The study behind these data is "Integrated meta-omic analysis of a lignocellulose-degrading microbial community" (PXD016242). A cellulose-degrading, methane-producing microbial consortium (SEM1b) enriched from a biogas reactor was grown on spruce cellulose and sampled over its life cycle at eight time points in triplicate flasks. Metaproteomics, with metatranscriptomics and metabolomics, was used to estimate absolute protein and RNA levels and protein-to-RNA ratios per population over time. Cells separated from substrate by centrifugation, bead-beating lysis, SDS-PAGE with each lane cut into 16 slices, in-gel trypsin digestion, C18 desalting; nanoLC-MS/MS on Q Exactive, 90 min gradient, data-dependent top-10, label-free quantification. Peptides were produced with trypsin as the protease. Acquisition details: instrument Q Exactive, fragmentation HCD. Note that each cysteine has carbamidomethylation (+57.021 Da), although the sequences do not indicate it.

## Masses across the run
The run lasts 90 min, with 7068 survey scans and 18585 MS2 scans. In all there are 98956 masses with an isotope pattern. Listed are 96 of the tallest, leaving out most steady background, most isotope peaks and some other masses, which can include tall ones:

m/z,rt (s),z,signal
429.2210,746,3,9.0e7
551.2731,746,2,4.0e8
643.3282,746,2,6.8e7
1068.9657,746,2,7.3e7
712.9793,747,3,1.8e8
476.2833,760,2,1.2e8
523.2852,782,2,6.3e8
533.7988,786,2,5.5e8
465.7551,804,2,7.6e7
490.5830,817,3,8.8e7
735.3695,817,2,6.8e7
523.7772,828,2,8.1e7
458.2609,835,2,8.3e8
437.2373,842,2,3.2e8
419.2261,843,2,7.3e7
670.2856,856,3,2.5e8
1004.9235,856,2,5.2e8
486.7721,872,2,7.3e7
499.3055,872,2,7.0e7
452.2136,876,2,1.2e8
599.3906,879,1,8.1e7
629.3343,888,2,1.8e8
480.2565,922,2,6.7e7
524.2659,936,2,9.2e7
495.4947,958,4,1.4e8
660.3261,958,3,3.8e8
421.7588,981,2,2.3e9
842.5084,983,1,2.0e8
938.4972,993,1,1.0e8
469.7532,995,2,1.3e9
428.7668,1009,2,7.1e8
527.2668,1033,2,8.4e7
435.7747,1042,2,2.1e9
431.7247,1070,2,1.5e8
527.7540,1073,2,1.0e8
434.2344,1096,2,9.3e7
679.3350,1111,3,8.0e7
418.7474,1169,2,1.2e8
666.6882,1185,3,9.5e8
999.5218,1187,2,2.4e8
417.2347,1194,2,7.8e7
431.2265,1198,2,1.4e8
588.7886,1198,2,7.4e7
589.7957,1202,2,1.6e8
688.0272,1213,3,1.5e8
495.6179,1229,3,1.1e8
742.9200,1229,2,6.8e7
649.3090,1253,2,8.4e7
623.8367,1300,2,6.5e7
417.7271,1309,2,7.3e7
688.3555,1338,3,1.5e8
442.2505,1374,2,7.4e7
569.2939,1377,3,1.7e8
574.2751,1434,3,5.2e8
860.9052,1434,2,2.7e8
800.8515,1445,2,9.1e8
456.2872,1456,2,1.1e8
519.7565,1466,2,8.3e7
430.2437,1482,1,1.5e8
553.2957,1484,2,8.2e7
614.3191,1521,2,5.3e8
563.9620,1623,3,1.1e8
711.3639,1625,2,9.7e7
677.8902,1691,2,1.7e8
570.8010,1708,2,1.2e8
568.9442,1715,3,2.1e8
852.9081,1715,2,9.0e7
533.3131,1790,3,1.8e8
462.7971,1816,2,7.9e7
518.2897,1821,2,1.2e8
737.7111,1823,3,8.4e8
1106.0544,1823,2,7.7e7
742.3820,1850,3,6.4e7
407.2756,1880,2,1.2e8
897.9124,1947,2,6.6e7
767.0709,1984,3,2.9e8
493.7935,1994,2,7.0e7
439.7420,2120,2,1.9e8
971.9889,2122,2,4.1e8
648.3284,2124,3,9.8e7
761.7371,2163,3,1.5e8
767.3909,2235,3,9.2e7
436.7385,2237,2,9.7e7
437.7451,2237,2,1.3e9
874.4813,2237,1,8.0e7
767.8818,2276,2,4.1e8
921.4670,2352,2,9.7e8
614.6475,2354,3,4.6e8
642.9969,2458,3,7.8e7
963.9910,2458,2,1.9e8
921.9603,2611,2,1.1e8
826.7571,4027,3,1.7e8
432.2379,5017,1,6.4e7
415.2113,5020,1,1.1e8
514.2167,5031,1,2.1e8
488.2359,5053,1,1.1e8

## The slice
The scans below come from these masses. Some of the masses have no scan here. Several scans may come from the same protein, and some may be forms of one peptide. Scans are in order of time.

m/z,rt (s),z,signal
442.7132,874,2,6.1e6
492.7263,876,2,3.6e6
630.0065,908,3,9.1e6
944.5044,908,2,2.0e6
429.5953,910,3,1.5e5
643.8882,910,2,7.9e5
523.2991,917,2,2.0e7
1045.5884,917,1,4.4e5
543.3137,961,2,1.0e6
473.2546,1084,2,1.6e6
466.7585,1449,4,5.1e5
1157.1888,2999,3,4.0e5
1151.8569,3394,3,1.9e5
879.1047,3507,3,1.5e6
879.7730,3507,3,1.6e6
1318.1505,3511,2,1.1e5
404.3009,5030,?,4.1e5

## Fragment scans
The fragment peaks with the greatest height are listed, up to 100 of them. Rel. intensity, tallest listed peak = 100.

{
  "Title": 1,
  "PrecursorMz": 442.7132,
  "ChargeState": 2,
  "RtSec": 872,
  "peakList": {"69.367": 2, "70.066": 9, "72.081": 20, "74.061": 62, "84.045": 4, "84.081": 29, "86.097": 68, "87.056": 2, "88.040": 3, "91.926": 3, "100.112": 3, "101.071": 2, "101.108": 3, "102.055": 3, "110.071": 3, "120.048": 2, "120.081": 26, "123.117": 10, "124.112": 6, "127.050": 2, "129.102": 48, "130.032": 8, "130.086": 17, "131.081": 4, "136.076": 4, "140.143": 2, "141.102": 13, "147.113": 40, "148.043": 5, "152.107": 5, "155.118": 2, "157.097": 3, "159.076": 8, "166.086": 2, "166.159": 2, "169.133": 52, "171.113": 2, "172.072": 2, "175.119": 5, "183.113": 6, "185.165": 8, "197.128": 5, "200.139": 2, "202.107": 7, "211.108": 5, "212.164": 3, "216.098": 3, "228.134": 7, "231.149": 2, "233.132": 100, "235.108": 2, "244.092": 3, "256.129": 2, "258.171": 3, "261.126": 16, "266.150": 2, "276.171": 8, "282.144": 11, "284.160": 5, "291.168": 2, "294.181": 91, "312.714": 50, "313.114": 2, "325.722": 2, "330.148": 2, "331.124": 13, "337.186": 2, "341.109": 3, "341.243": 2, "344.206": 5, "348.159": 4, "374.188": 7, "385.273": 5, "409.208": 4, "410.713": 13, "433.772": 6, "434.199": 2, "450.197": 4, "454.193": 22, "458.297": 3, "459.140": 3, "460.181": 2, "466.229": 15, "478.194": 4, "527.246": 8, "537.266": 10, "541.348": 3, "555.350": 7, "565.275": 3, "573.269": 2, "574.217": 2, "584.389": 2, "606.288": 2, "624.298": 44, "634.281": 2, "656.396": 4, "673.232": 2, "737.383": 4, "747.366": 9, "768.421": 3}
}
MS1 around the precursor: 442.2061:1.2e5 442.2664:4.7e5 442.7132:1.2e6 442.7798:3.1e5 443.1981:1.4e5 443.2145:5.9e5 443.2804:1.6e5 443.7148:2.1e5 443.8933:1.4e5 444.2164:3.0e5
Labelled peaks:
147.113: y1
294.181: y2
409.208: y3
466.229: y4
537.266: y5
624.298: y6
737.383: y7
261.126: b2
348.159: b3
129.102: y1-H2O
130.086: y1-NH3
276.171: y2-H2O
606.288: y6-H2O
197.128: b2-CH4SO
284.160: b3-CH4SO
330.148: b3-H2O
527.246: b6-CH4SO
120.048: a1
233.132: a2
410.713: precursor-CH4SO^2
434.199: precursor-NH3^2
131.081: internal-SA-CO
159.076: internal-SA
216.098: internal-SAG
244.092: internal-AGD
331.124: internal-SAGD
84.081: K-NH3 immonium
86.097: L/I immonium
88.040: D immonium
101.108: K immonium
120.081: F immonium
Best hit: M(ox)ISAGDFK (prob. 99%)
Source protein: Elongation factor P (efp, A3DDQ3, Acetivibrio thermocellus)

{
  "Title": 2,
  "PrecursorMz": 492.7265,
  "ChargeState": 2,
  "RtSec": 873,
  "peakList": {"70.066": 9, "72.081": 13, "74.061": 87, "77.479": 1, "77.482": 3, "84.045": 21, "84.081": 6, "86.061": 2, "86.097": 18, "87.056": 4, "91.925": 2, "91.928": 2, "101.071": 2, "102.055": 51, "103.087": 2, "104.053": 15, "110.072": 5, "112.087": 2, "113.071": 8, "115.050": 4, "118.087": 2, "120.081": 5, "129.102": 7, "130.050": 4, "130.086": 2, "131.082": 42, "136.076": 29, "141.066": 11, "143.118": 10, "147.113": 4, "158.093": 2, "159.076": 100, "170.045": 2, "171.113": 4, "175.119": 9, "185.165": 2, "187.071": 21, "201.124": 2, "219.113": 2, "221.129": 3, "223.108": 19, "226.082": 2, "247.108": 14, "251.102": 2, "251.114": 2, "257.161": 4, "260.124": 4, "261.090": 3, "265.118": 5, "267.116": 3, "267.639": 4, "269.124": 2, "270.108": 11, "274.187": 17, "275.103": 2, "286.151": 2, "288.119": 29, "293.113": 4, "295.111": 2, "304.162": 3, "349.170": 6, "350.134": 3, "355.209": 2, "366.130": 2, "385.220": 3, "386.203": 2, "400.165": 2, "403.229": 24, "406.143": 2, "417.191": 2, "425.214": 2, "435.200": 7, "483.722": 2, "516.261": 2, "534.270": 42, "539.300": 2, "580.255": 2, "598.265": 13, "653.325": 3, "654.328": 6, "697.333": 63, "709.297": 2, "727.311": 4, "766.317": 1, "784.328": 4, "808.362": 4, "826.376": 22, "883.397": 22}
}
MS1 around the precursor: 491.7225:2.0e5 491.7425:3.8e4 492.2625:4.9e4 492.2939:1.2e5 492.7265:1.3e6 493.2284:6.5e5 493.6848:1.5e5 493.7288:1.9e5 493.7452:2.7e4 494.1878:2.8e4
Labelled peaks:
118.087: y1
274.187: y2
403.229: y3
534.270: y4
267.639: y4^2
697.333: y5
349.170: y5^2
826.376: y6
883.397: y7
159.076: b2
288.119: b3
257.161: y2-NH3
385.220: y3-H2O
386.203: y3-NH3
516.261: y4-H2O
808.362: y6-H2O
141.066: b2-H2O
270.108: b3-H2O
74.061: a1
131.082: a2
260.124: a3
483.722: precursor-H2O^2
187.071: internal-GE
261.090: internal-ME
265.118: internal-EY-CO
267.116: internal-YM-CO
275.103: internal-EY-H2O
286.151: internal-ER
293.113: internal-EY
295.111: internal-YM
350.134: internal-GEY
417.191: internal-MER
580.255: internal-YMER
72.081: V immonium
84.045: E-H2O immonium
102.055: E immonium
104.053: M immonium
112.087: R-NH3 immonium
136.076: Y immonium
Best hit: TGEYMERV (prob. 99%)
Source protein: Elongation factor P (efp, A3DDQ3, Acetivibrio thermocellus)

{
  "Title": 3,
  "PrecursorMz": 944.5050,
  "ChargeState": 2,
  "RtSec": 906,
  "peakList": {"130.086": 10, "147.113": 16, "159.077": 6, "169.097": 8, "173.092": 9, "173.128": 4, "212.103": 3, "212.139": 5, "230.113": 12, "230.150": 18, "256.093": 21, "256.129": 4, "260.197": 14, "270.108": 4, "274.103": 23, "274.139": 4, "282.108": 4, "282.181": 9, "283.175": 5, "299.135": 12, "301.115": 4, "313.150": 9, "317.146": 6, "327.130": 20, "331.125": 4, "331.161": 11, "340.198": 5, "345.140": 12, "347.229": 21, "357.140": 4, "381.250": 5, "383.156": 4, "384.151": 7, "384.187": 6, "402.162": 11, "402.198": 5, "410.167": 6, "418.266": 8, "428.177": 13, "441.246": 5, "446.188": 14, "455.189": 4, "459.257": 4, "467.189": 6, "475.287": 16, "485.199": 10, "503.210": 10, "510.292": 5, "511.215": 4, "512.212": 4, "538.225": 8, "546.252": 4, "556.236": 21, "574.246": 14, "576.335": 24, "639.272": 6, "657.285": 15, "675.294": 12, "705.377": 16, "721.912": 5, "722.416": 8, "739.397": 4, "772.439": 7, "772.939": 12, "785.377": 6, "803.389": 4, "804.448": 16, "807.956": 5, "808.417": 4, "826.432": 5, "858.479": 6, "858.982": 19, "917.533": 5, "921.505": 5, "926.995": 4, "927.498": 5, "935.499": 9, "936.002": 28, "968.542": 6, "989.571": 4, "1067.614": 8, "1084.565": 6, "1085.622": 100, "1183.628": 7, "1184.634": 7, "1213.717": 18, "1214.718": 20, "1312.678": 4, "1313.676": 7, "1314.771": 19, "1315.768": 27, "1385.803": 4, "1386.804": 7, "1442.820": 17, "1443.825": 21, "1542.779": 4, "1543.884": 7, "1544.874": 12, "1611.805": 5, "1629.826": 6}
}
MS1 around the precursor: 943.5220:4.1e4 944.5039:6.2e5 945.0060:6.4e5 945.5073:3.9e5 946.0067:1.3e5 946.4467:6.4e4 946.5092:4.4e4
Labelled peaks:
147.113: y1
260.197: y2
347.229: y3
418.266: y4
475.287: y5
576.335: y6
705.377: y7
804.448: y8
917.533: y9
1085.622: y11
1213.717: y12
1314.771: y13
1385.803: y14
1442.820: y15
721.912: y15^2
772.439: y16^2
807.956: y17^2
858.479: y18^2
274.103: b3
345.140: b4
446.188: b5
503.210: b6
574.246: b7
675.294: b8
803.389: b9
1084.565: b12
1183.628: b13
1312.678: b14
130.086: y1-NH3
1067.614: y11-H2O
256.093: b3-H2O
327.130: b4-H2O
428.177: b5-H2O
485.199: b6-H2O
556.236: b7-H2O
657.285: b8-H2O
785.377: b9-H2O
317.146: a4
546.252: a7
935.499: precursor-H2O^2
159.077: internal-TG
169.097: internal-PA
173.092: internal-TA
212.103: internal-ATG-H2O
212.139: internal-TK-H2O
230.113: internal-ATG
230.150: internal-TK
256.129: internal-TAT-H2O
274.139: internal-TAT
282.181: internal-PAI
331.161: internal-TATG
381.250: internal-PAIV
510.292: internal-PAIVE
722.416: y15^2 isotope
772.939: y16^2 isotope
1184.634: b13 isotope
1214.718: y12 isotope
1315.768: y13 isotope
1386.804: y14 isotope
1443.825: y15 isotope
Best hit: GDTATGATKPAIVETGASIK (prob. 99%)
Source protein: Elongation factor P (efp, A3DDQ3, Acetivibrio thermocellus)

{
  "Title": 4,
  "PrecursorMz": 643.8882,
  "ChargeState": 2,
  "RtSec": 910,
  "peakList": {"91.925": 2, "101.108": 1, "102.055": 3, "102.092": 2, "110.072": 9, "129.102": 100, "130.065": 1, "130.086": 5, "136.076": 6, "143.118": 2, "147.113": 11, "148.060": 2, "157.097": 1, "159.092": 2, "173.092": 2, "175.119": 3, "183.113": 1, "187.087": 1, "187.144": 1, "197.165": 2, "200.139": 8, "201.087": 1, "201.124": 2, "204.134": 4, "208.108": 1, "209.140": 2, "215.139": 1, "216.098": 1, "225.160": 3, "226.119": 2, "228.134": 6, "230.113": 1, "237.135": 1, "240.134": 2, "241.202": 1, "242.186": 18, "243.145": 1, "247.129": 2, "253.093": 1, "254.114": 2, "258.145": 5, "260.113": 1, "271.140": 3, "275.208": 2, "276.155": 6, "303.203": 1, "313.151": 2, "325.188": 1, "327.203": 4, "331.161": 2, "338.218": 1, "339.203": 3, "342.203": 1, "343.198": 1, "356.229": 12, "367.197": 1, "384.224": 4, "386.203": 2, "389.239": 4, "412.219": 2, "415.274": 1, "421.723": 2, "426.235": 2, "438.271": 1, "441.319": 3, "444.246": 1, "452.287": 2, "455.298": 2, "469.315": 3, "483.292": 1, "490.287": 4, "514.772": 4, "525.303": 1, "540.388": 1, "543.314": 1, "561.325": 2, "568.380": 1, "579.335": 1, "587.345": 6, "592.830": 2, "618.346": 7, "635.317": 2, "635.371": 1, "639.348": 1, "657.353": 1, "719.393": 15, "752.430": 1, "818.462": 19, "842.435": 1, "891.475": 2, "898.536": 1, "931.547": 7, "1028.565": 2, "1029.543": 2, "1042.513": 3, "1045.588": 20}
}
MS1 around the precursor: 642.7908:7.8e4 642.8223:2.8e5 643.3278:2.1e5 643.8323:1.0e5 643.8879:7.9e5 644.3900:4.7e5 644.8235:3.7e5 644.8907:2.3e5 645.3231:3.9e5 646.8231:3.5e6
Labelled peaks:
147.113: y1
276.155: y2
389.239: y3
490.287: y4
561.325: y5
618.346: y6
719.393: y7
818.462: y8
931.547: y9
1045.588: y10
587.345: y11^2
242.186: b2
356.229: b3
469.315: b4
568.380: b5
898.536: b9
129.102: y1-H2O
130.086: y1-NH3
258.145: y2-H2O
543.314: y5-H2O
1028.565: y10-NH3
225.160: b2-NH3
338.218: b3-H2O
339.203: b3-NH3
452.287: b4-NH3
441.319: a4
540.388: a5
635.371: precursor-NH3^2
230.113: internal-TGA
327.203: internal-NIV
331.161: internal-TGAT
343.198: internal-GATI
455.298: internal-KNIV
101.108: K immonium
102.055: E immonium
Best hit: LKNIVTGATIEK (prob. 99%)
Source protein: Elongation factor P (efp, A3DDQ3, Acetivibrio thermocellus)

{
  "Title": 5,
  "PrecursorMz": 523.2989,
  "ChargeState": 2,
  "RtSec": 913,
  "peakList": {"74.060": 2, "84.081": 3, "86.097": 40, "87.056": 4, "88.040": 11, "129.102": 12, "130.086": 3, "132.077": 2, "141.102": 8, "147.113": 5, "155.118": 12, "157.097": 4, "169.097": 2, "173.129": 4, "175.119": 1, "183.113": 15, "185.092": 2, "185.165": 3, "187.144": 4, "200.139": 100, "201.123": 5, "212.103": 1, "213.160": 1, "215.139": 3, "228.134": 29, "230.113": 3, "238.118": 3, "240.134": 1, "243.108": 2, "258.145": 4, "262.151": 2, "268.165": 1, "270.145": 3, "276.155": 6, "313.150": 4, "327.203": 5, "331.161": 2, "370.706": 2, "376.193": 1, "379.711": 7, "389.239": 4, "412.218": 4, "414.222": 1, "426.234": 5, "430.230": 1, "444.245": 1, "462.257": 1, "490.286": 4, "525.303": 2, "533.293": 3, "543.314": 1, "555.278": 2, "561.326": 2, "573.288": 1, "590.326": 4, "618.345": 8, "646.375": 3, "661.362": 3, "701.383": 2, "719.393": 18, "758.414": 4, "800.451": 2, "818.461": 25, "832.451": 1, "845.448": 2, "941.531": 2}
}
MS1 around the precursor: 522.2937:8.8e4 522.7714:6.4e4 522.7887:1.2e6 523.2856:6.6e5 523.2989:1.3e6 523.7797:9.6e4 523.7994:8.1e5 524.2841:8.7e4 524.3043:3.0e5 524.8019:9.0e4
Compared with scan 4, this peptide measures about 241.18 Da lighter. Shared peaks include that scan's y1, y2, y3, y4, y5, y6, y7 and y8. Moved by the same mass: that scan's b4 to 228.134 (b2 here), b5 to 327.203 (b3 here).
Labelled peaks:
147.113: y1
276.155: y2
389.239: y3
490.286: y4
561.326: y5
618.345: y6
719.393: y7
818.461: y8
228.134: b2
327.203: b3
129.102: y1-H2O
130.086: y1-NH3
258.145: y2-H2O
543.314: y5-H2O
701.383: y7-H2O
800.451: y8-H2O
87.056: a1
200.139: a2
173.129: internal-VT-CO
183.113: internal-VT-H2O
185.165: internal-IV-CO
187.144: internal-TI-CO
201.123: internal-VT
212.103: internal-TGA-H2O
213.160: internal-IV
215.139: internal-TI
230.113: internal-TGA
331.161: internal-TGAT
74.060: T immonium
84.081: K-NH3 immonium
86.097: L/I immonium
Best hit: NIVTGATIEK (prob. 99%)
Source protein: Elongation factor P (efp, A3DDQ3, Acetivibrio thermocellus)

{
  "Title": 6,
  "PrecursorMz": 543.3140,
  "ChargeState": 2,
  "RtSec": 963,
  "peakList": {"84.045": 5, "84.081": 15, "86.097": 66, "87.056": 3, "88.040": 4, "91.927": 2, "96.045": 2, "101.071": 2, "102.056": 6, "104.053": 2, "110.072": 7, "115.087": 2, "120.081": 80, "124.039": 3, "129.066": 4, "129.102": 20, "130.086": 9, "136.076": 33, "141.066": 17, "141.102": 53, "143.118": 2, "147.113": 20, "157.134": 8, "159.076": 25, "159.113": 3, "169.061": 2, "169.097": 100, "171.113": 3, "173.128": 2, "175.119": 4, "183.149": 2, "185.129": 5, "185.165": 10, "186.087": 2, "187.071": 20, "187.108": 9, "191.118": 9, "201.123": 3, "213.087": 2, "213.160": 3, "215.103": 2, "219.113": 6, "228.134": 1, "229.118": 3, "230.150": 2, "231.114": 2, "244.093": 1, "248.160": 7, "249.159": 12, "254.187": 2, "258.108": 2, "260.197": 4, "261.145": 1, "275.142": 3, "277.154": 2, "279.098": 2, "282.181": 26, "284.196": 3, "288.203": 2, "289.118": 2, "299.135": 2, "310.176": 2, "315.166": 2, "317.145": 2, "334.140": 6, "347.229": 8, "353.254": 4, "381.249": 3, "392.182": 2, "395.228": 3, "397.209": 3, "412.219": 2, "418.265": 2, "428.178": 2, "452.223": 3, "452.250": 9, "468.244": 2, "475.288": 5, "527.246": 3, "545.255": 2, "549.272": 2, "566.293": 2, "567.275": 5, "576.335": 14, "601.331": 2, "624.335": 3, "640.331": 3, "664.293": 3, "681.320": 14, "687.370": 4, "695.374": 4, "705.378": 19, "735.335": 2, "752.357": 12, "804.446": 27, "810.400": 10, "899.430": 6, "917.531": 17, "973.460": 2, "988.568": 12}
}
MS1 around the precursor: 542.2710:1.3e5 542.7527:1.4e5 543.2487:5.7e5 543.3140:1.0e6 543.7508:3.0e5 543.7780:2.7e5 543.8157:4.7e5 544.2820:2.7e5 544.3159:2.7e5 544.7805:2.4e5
Relative to scan 3, the neutral mass is about 802.38 Da lighter. The peaks in common include that scan's y2, y3, y4, y5, y6, y7, y8 and y9. Moved by the same mass: scan 3's b12 to 282.181 (b3 here), b13 to 381.249 (b4 here).
Labelled peaks:
147.113: y1
260.197: y2
347.229: y3
418.265: y4
475.288: y5
576.335: y6
705.378: y7
804.446: y8
917.531: y9
988.568: y10
169.097: b2
282.181: b3
381.249: b4
129.102: y1-H2O
130.086: y1-NH3
687.370: y7-H2O
141.102: a2
254.187: a3
353.254: a4
101.071: internal-GA-CO
129.066: internal-GA
141.066: internal-TG-H2O
157.134: internal-AI-CO
159.076: internal-TG
173.128: internal-SI-CO
185.129: internal-AI
185.165: internal-IV-CO
201.123: internal-SI
213.160: internal-IV
229.118: internal-VE
284.196: internal-AIV
317.145: internal-TGAS
84.045: E-H2O immonium
84.081: K-NH3 immonium
86.097: L/I immonium
102.056: E immonium
Best hit: PAIVETGASIK (prob. 99%)
Source protein: Elongation factor P (efp, A3DDQ3, Acetivibrio thermocellus)

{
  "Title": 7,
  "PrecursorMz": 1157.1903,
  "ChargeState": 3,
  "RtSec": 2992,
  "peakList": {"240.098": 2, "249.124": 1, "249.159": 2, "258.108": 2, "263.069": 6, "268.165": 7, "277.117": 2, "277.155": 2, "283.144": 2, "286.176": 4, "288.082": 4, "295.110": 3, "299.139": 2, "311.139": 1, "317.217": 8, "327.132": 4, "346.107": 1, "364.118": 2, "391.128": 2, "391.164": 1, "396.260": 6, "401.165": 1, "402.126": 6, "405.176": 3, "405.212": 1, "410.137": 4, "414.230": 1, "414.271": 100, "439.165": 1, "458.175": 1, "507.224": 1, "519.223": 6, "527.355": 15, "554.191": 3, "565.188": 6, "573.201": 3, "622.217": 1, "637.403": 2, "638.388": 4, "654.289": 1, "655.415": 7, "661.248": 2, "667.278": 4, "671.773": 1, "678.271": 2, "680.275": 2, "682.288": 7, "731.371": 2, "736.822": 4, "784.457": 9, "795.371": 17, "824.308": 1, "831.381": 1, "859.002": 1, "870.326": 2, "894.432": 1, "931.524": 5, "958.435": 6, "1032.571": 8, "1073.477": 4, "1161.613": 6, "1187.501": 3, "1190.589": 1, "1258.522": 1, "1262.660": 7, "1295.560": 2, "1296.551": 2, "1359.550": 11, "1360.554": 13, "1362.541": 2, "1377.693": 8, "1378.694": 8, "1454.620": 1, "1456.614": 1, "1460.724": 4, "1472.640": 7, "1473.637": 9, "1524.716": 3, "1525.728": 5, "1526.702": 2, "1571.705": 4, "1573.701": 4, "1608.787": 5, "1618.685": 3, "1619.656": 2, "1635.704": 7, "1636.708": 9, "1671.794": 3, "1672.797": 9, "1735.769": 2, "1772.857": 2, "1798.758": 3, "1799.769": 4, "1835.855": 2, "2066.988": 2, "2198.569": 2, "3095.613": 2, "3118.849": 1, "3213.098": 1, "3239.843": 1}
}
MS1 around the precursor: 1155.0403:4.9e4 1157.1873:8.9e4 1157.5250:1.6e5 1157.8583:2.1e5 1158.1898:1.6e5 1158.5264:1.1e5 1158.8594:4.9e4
Labelled peaks:
317.217: y3
414.271: y4
527.355: y5
655.415: y6
784.457: y7
931.524: y8
1032.571: y9
1161.613: y10
1262.660: y11
1377.693: y12
1524.716: y13
1671.794: y14
391.164: b3
519.223: b4
682.288: b5
795.371: b6
958.435: b7
1187.501: b9
1359.550: b11
680.275: b11^2
1472.640: b12
736.822: b12^2
1635.704: b13
1798.758: b14
396.260: y4-H2O
638.388: y6-NH3
1460.724: y13-CH4SO
731.371: b6-CH4SO
894.432: b7-CH4SO
1295.560: b11-CH4SO
671.773: b11-NH3^2
1454.620: b12-H2O
1571.705: b13-CH4SO
1618.685: b13-NH3
654.289: a5
240.098: internal-EQ-H2O
249.124: internal-TF
249.159: internal-YL-CO
258.108: internal-EQ
263.069: internal-DM(ox)
268.165: internal-PLG
277.117: internal-FE
277.155: internal-YL
283.144: internal-YF-CO
288.082: internal-DGD
295.110: internal-FM(ox)
299.139: internal-YY-CO
311.139: internal-YF
327.132: internal-YY
346.107: internal-M(ox)DT-H2O
364.118: internal-M(ox)DT
391.128: internal-DM(ox)Q
401.165: internal-DGDL
402.126: internal-NDGD
405.176: internal-FEQ
405.212: internal-QYL
410.137: internal-FM(ox)D
439.165: internal-M(ox)QY
458.175: internal-YFM(ox)
554.191: internal-DM(ox)QY
573.201: internal-YFM(ox)D
1360.554: b11 isotope
1378.694: y12 isotope
1473.637: b12 isotope
1525.728: y13 isotope
1636.708: b13 isotope
1799.769: b14 isotope
Best hit: KDM(ox)QYLYNDGDLYYFM(ox)DTETFEQLPLGK (prob. 99%)
Source protein: Elongation factor P (efp, A3DDQ3, Acetivibrio thermocellus)

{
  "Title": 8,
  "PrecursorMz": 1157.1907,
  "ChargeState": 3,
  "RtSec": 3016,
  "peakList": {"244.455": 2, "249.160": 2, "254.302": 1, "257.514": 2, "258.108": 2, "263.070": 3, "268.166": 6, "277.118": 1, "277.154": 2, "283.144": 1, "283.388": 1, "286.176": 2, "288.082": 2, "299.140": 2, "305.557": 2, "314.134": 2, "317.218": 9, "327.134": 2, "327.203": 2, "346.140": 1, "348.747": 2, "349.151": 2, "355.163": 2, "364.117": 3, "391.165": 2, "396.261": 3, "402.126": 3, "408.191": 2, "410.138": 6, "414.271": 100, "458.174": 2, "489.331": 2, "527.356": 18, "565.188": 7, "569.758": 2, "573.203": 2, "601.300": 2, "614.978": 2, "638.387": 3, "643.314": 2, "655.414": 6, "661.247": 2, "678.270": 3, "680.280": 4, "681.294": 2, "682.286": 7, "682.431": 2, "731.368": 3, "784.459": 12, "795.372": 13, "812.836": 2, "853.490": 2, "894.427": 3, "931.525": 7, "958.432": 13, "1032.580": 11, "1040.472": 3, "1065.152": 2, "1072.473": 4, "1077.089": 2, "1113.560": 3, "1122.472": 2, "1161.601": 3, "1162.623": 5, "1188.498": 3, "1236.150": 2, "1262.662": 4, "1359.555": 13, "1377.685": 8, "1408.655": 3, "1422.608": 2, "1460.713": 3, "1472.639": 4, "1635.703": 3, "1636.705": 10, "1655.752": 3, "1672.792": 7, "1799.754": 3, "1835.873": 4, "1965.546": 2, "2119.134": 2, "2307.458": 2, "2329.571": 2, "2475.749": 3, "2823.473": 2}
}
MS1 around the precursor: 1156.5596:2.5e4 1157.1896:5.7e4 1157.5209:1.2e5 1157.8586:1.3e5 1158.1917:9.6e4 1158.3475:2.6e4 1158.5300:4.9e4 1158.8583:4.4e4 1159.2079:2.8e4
Same precursor as scan 7 and at about the same time. Shared peaks include that scan's y5, y6, y7, y8, y9, y10, y11 and y12.
Labelled peaks:
317.218: y3
414.271: y4
527.356: y5
655.414: y6
784.459: y7
931.525: y8
1032.580: y9
1161.601: y10
1262.662: y11
1377.685: y12
391.165: b3
682.286: b5
795.372: b6
958.432: b7
1072.473: b8
1359.555: b11
680.280: b11^2
1472.639: b12
1635.703: b13
396.261: y4-H2O
638.387: y6-NH3
731.368: b6-CH4SO
249.160: internal-YL-CO
258.108: internal-EQ
263.070: internal-DM(ox)
268.166: internal-PLG
277.118: internal-FE
277.154: internal-YL
288.082: internal-DGD
299.140: internal-YY-CO
327.134: internal-YY
364.117: internal-M(ox)DT
402.126: internal-NDGD
410.138: internal-FM(ox)D
458.174: internal-YFM(ox)
573.203: internal-YFM(ox)D
Best hit: KDM(ox)QYLYNDGDLYYFM(ox)DTETFEQLPLGK (prob. 99%)
Source protein: Elongation factor P (efp, A3DDQ3, Acetivibrio thermocellus)

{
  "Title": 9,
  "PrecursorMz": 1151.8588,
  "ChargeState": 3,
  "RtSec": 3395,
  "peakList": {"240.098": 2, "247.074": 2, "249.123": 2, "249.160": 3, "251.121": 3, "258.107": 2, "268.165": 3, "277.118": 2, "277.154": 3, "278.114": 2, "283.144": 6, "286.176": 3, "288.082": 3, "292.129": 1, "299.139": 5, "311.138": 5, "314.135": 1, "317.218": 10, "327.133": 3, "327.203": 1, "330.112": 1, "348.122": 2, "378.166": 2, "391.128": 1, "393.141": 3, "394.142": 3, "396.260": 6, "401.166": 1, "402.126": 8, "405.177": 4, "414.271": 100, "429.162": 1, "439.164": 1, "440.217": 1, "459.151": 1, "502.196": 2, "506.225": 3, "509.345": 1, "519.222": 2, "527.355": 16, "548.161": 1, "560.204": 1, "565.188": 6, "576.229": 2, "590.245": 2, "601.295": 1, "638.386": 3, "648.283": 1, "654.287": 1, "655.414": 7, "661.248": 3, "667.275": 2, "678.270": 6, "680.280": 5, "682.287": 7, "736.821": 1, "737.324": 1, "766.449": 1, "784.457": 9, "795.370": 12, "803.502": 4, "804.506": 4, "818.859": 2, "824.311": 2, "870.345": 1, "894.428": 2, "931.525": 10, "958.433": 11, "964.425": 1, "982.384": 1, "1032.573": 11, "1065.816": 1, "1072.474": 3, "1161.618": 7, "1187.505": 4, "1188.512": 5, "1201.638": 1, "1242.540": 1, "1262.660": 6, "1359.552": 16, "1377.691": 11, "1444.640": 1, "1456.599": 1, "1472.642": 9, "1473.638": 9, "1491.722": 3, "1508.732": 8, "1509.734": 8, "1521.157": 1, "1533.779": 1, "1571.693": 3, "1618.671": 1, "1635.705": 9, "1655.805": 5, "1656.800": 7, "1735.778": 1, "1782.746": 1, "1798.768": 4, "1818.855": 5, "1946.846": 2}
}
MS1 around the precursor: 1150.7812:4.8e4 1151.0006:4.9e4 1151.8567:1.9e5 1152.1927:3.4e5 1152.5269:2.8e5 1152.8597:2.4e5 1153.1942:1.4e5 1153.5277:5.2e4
Against scan 7, this peptide measures about 15.99 Da lighter. Recurring here: that scan's y5, y6, y7, y8, y9, y10, y11 and y12. Moved by the same mass: scan 7's y13 to 1508.732, y14 to 1655.805.
Labelled peaks:
317.218: y3
414.271: y4
527.355: y5
655.414: y6
784.457: y7
931.525: y8
1032.573: y9
1161.618: y10
1262.660: y11
1377.691: y12
1508.732: y13
1655.805: y14
1818.855: y15
519.222: b4
682.287: b5
795.370: b6
958.433: b7
1072.474: b8
1187.505: b9
1359.552: b11
680.280: b11^2
1472.642: b12
736.821: b12^2
1635.705: b13
1798.768: b14
396.260: y4-H2O
638.386: y6-NH3
766.449: y7-H2O
502.196: b4-NH3
1571.693: b13-CH4SO
1618.671: b13-NH3
654.287: a5
1444.640: a12
240.098: internal-EQ-H2O
247.074: internal-MD
249.123: internal-TF
249.160: internal-YL-CO
258.107: internal-EQ
268.165: internal-PLG
277.118: internal-FE
277.154: internal-YL
278.114: internal-YN
283.144: internal-YF-CO
288.082: internal-DGD
292.129: internal-QY
299.139: internal-YY-CO
311.138: internal-YF
327.133: internal-YY
330.112: internal-MDT-H2O
348.122: internal-MDT
378.166: internal-ETF
391.128: internal-DM(ox)Q
393.141: internal-YND
394.142: internal-FMD
401.166: internal-DGDL
402.126: internal-NDGD
405.177: internal-FEQ
439.164: internal-M(ox)QY
440.217: internal-YLY
506.225: internal-LYND
737.324: b12^2 isotope
1188.512: b9 isotope
1473.638: b12 isotope
1509.734: y13 isotope
1656.800: y14 isotope
Best hit: KDM(ox)QYLYNDGDLYYFMDTETFEQLPLGK (prob. 99%)
Source protein: Elongation factor P (efp, A3DDQ3, Acetivibrio thermocellus)

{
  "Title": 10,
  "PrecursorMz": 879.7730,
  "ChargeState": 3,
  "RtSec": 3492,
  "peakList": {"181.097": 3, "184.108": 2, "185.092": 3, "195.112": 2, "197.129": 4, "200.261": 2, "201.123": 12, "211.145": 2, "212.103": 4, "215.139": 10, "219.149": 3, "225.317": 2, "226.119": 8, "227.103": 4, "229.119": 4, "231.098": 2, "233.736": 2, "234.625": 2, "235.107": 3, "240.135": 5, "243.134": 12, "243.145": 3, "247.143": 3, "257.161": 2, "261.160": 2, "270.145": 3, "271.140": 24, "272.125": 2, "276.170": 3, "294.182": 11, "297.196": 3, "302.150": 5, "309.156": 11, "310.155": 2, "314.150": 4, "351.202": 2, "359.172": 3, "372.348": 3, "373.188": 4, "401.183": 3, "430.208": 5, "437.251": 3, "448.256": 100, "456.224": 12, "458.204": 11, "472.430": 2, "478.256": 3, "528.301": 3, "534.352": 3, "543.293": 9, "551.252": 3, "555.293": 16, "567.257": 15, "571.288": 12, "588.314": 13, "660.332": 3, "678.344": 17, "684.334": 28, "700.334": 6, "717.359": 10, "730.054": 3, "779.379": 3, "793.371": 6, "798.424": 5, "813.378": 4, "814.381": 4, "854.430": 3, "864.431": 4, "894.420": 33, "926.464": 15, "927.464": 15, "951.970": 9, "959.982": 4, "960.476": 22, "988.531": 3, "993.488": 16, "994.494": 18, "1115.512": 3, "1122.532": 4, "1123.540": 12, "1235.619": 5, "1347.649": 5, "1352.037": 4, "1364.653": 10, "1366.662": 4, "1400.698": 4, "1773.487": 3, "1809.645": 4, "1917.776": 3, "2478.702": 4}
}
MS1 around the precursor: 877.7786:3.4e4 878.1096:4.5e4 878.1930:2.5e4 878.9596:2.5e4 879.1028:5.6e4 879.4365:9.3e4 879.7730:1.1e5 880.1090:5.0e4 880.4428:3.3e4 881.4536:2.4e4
Labelled peaks:
294.182: y2
351.202: y3
448.256: y4
678.344: y6
793.371: y7
894.420: y8
993.488: y9
1122.532: y10
1235.619: y11
1364.653: y12
959.982: y17^2
271.140: b3
588.314: b6
717.359: b7
1400.698: b13
276.170: y2-H2O
660.332: y6-H2O
401.183: b4-NH3
458.204: b5-NH3
571.288: b6-NH3
700.334: b7-NH3
243.145: a3
184.108: internal-PN-CO
195.112: internal-PP
201.123: internal-VT
212.103: internal-PN
215.139: internal-IE-CO
219.149: internal-VF-CO
227.103: internal-EP
229.119: internal-VE
231.098: internal-TE
243.134: internal-IE
247.143: internal-VF
302.150: internal-PGF
309.156: internal-PPN
359.172: internal-PNF
456.224: internal-PPNF
555.293: internal-PPNFV
684.334: internal-PPNFVE
960.476: y17^2 isotope
994.494: y9 isotope
1123.540: y10 isotope
Best hit: GNVFGIEPPNFVELEVTDTEPGFK with an M+2 precursor (prob. 98%)
Source protein: Elongation factor P (efp, A3DDQ3, Acetivibrio thermocellus)

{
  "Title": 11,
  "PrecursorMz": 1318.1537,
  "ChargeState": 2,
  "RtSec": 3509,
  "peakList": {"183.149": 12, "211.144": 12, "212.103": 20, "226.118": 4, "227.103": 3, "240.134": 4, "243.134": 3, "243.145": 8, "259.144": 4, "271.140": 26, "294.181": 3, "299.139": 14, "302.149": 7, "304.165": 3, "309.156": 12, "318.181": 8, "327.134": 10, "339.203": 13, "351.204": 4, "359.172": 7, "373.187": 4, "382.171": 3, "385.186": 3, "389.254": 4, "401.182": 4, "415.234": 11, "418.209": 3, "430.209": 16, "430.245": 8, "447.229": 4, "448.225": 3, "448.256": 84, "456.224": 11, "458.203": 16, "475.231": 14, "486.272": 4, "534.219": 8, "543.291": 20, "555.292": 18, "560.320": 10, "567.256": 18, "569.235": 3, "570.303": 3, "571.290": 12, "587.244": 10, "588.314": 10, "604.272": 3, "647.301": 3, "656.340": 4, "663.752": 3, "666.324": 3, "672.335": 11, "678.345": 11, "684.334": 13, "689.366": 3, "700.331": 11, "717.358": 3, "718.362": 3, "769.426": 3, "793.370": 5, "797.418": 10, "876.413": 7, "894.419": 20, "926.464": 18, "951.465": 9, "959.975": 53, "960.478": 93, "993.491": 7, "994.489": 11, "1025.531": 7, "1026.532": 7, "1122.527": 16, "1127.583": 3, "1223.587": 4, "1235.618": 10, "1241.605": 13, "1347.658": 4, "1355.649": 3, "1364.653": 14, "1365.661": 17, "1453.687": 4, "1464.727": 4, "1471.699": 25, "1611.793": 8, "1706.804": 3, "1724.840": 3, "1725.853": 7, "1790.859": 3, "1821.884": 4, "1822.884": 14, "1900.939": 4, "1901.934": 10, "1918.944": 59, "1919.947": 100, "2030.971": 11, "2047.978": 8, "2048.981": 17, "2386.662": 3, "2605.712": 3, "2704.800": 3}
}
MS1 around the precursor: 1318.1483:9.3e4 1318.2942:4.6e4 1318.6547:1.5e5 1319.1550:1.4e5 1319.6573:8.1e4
Labelled peaks:
294.181: y2
351.204: y3
448.256: y4
678.345: y6
793.370: y7
894.419: y8
993.491: y9
1122.527: y10
1235.618: y11
1364.653: y12
1724.840: y15
1821.884: y16
1918.944: y17
959.975: y17^2
2047.978: y18
271.140: b3
418.209: b4
475.231: b5
588.314: b6
717.358: b7
430.245: y4-H2O
876.413: y8-H2O
1900.939: y17-H2O
1901.934: y17-NH3
951.465: y17-NH3^2
2030.971: y18-NH3
401.182: b4-NH3
458.203: b5-NH3
570.303: b6-H2O
571.290: b6-NH3
700.331: b7-NH3
243.145: a3
560.320: a6
689.366: a7
302.149: internal-PGF
304.165: internal-VFG
309.156: internal-PPN
318.181: internal-FGI
359.172: internal-PNF
456.224: internal-PPNF
555.292: internal-PPNFV
684.334: internal-PPNFVE
960.478: y17^2 isotope
1365.661: y12 isotope
1919.947: y17 isotope
2048.981: y18 isotope
Best hit: GNVFGIEPPNFVELEVTDTEPGFK (prob. 98%)
Source protein: Elongation factor P (efp, A3DDQ3, Acetivibrio thermocellus)

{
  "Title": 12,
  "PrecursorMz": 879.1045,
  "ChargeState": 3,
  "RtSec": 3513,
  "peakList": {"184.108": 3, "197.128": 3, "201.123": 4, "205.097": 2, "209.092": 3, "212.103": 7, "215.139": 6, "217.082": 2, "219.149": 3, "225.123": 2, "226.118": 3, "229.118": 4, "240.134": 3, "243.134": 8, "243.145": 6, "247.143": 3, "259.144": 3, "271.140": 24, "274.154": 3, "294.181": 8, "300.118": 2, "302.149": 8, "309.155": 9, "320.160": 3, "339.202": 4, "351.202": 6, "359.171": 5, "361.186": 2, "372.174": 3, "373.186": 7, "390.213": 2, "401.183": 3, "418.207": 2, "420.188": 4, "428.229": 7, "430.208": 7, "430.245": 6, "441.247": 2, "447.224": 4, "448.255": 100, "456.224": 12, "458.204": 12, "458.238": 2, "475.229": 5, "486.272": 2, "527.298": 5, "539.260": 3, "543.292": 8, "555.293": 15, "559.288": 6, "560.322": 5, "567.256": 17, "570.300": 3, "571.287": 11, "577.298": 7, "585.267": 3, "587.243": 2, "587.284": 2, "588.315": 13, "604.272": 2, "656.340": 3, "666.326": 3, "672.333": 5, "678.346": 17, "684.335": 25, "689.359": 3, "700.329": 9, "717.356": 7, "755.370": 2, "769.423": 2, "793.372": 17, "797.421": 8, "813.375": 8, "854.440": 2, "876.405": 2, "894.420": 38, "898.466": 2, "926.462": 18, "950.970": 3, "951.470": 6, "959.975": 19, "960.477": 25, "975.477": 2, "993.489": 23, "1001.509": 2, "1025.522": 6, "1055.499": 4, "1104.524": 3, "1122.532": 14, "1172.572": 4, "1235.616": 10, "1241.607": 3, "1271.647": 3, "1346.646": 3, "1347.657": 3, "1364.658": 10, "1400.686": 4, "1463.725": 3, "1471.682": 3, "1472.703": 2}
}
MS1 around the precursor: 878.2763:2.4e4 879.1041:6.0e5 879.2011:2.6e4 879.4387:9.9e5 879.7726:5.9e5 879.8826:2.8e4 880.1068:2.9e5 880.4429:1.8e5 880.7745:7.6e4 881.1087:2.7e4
The same neutral mass as scan 11, in a different charge state and at about the same time. The peaks in common include scan 11's y6, y7, y8, y9, y10, y11, y12 and y17^2.
Labelled peaks:
294.181: y2
351.202: y3
448.255: y4
577.298: y5
678.346: y6
793.372: y7
894.420: y8
993.489: y9
1122.532: y10
1235.616: y11
1364.658: y12
1463.725: y13
959.975: y17^2
271.140: b3
418.207: b4
475.229: b5
588.315: b6
717.356: b7
1172.572: b11
1271.647: b12
1400.686: b13
430.245: y4-H2O
559.288: y5-H2O
876.405: y8-H2O
975.477: y9-H2O
1104.524: y10-H2O
1346.646: y12-H2O
950.970: y17-H2O^2
951.470: y17-NH3^2
401.183: b4-NH3
458.204: b5-NH3
570.300: b6-H2O
571.287: b6-NH3
700.329: b7-NH3
243.145: a3
390.213: a4
560.322: a6
689.359: a7
184.108: internal-PN-CO
201.123: internal-VT
205.097: internal-FG
212.103: internal-PN
215.139: internal-IE-CO
217.082: internal-TD
219.149: internal-VF-CO
225.123: internal-IE-H2O
229.118: internal-VE
243.134: internal-IE
247.143: internal-VF
302.149: internal-PGF
309.155: internal-PPN
359.171: internal-PNF
361.186: internal-NVF
372.174: internal-ELE
447.224: internal-FGIE
456.224: internal-PPNF
458.238: internal-PNFV
555.293: internal-PPNFV
587.284: internal-PNFVE
684.335: internal-PPNFVE
960.477: y17^2 isotope
1347.657: y12-H2O isotope
Best hit: GNVFGIEPPNFVELEVTDTEPGFK (prob. 99%)
Source protein: Elongation factor P (efp, A3DDQ3, Acetivibrio thermocellus)

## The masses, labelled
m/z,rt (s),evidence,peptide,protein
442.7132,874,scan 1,M(ox)ISAGDFK,efp
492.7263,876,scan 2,TGEYMERV,efp
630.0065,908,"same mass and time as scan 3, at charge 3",GDTATGATKPAIVETGASIK,efp
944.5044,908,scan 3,GDTATGATKPAIVETGASIK,efp
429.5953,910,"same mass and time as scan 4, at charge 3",LKNIVTGATIEK,efp
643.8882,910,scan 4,LKNIVTGATIEK,efp
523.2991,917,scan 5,NIVTGATIEK,efp
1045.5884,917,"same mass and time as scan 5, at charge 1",NIVTGATIEK,efp
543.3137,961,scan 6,PAIVETGASIK,efp
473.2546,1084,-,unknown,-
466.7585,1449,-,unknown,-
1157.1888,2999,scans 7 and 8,KDM(ox)QYLYNDGDLYYFM(ox)DTETFEQLPLGK,efp
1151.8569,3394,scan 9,KDM(ox)QYLYNDGDLYYFMDTETFEQLPLGK,efp
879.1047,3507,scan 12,GNVFGIEPPNFVELEVTDTEPGFK,efp
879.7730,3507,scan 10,GNVFGIEPPNFVELEVTDTEPGFK with an M+2 precursor,efp
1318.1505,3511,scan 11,GNVFGIEPPNFVELEVTDTEPGFK,efp
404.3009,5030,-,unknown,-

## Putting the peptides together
- Scans 1, 2, 3, 4, 5, 6, 7, 8, 9, 10, 11 and 12: 8 peptides of Elongation factor P (efp, A3DDQ3, Acetivibrio thermocellus). These scans cover residues 1-8, 41-52, 68-95, 118-161 and 178-185 of its 185 residues.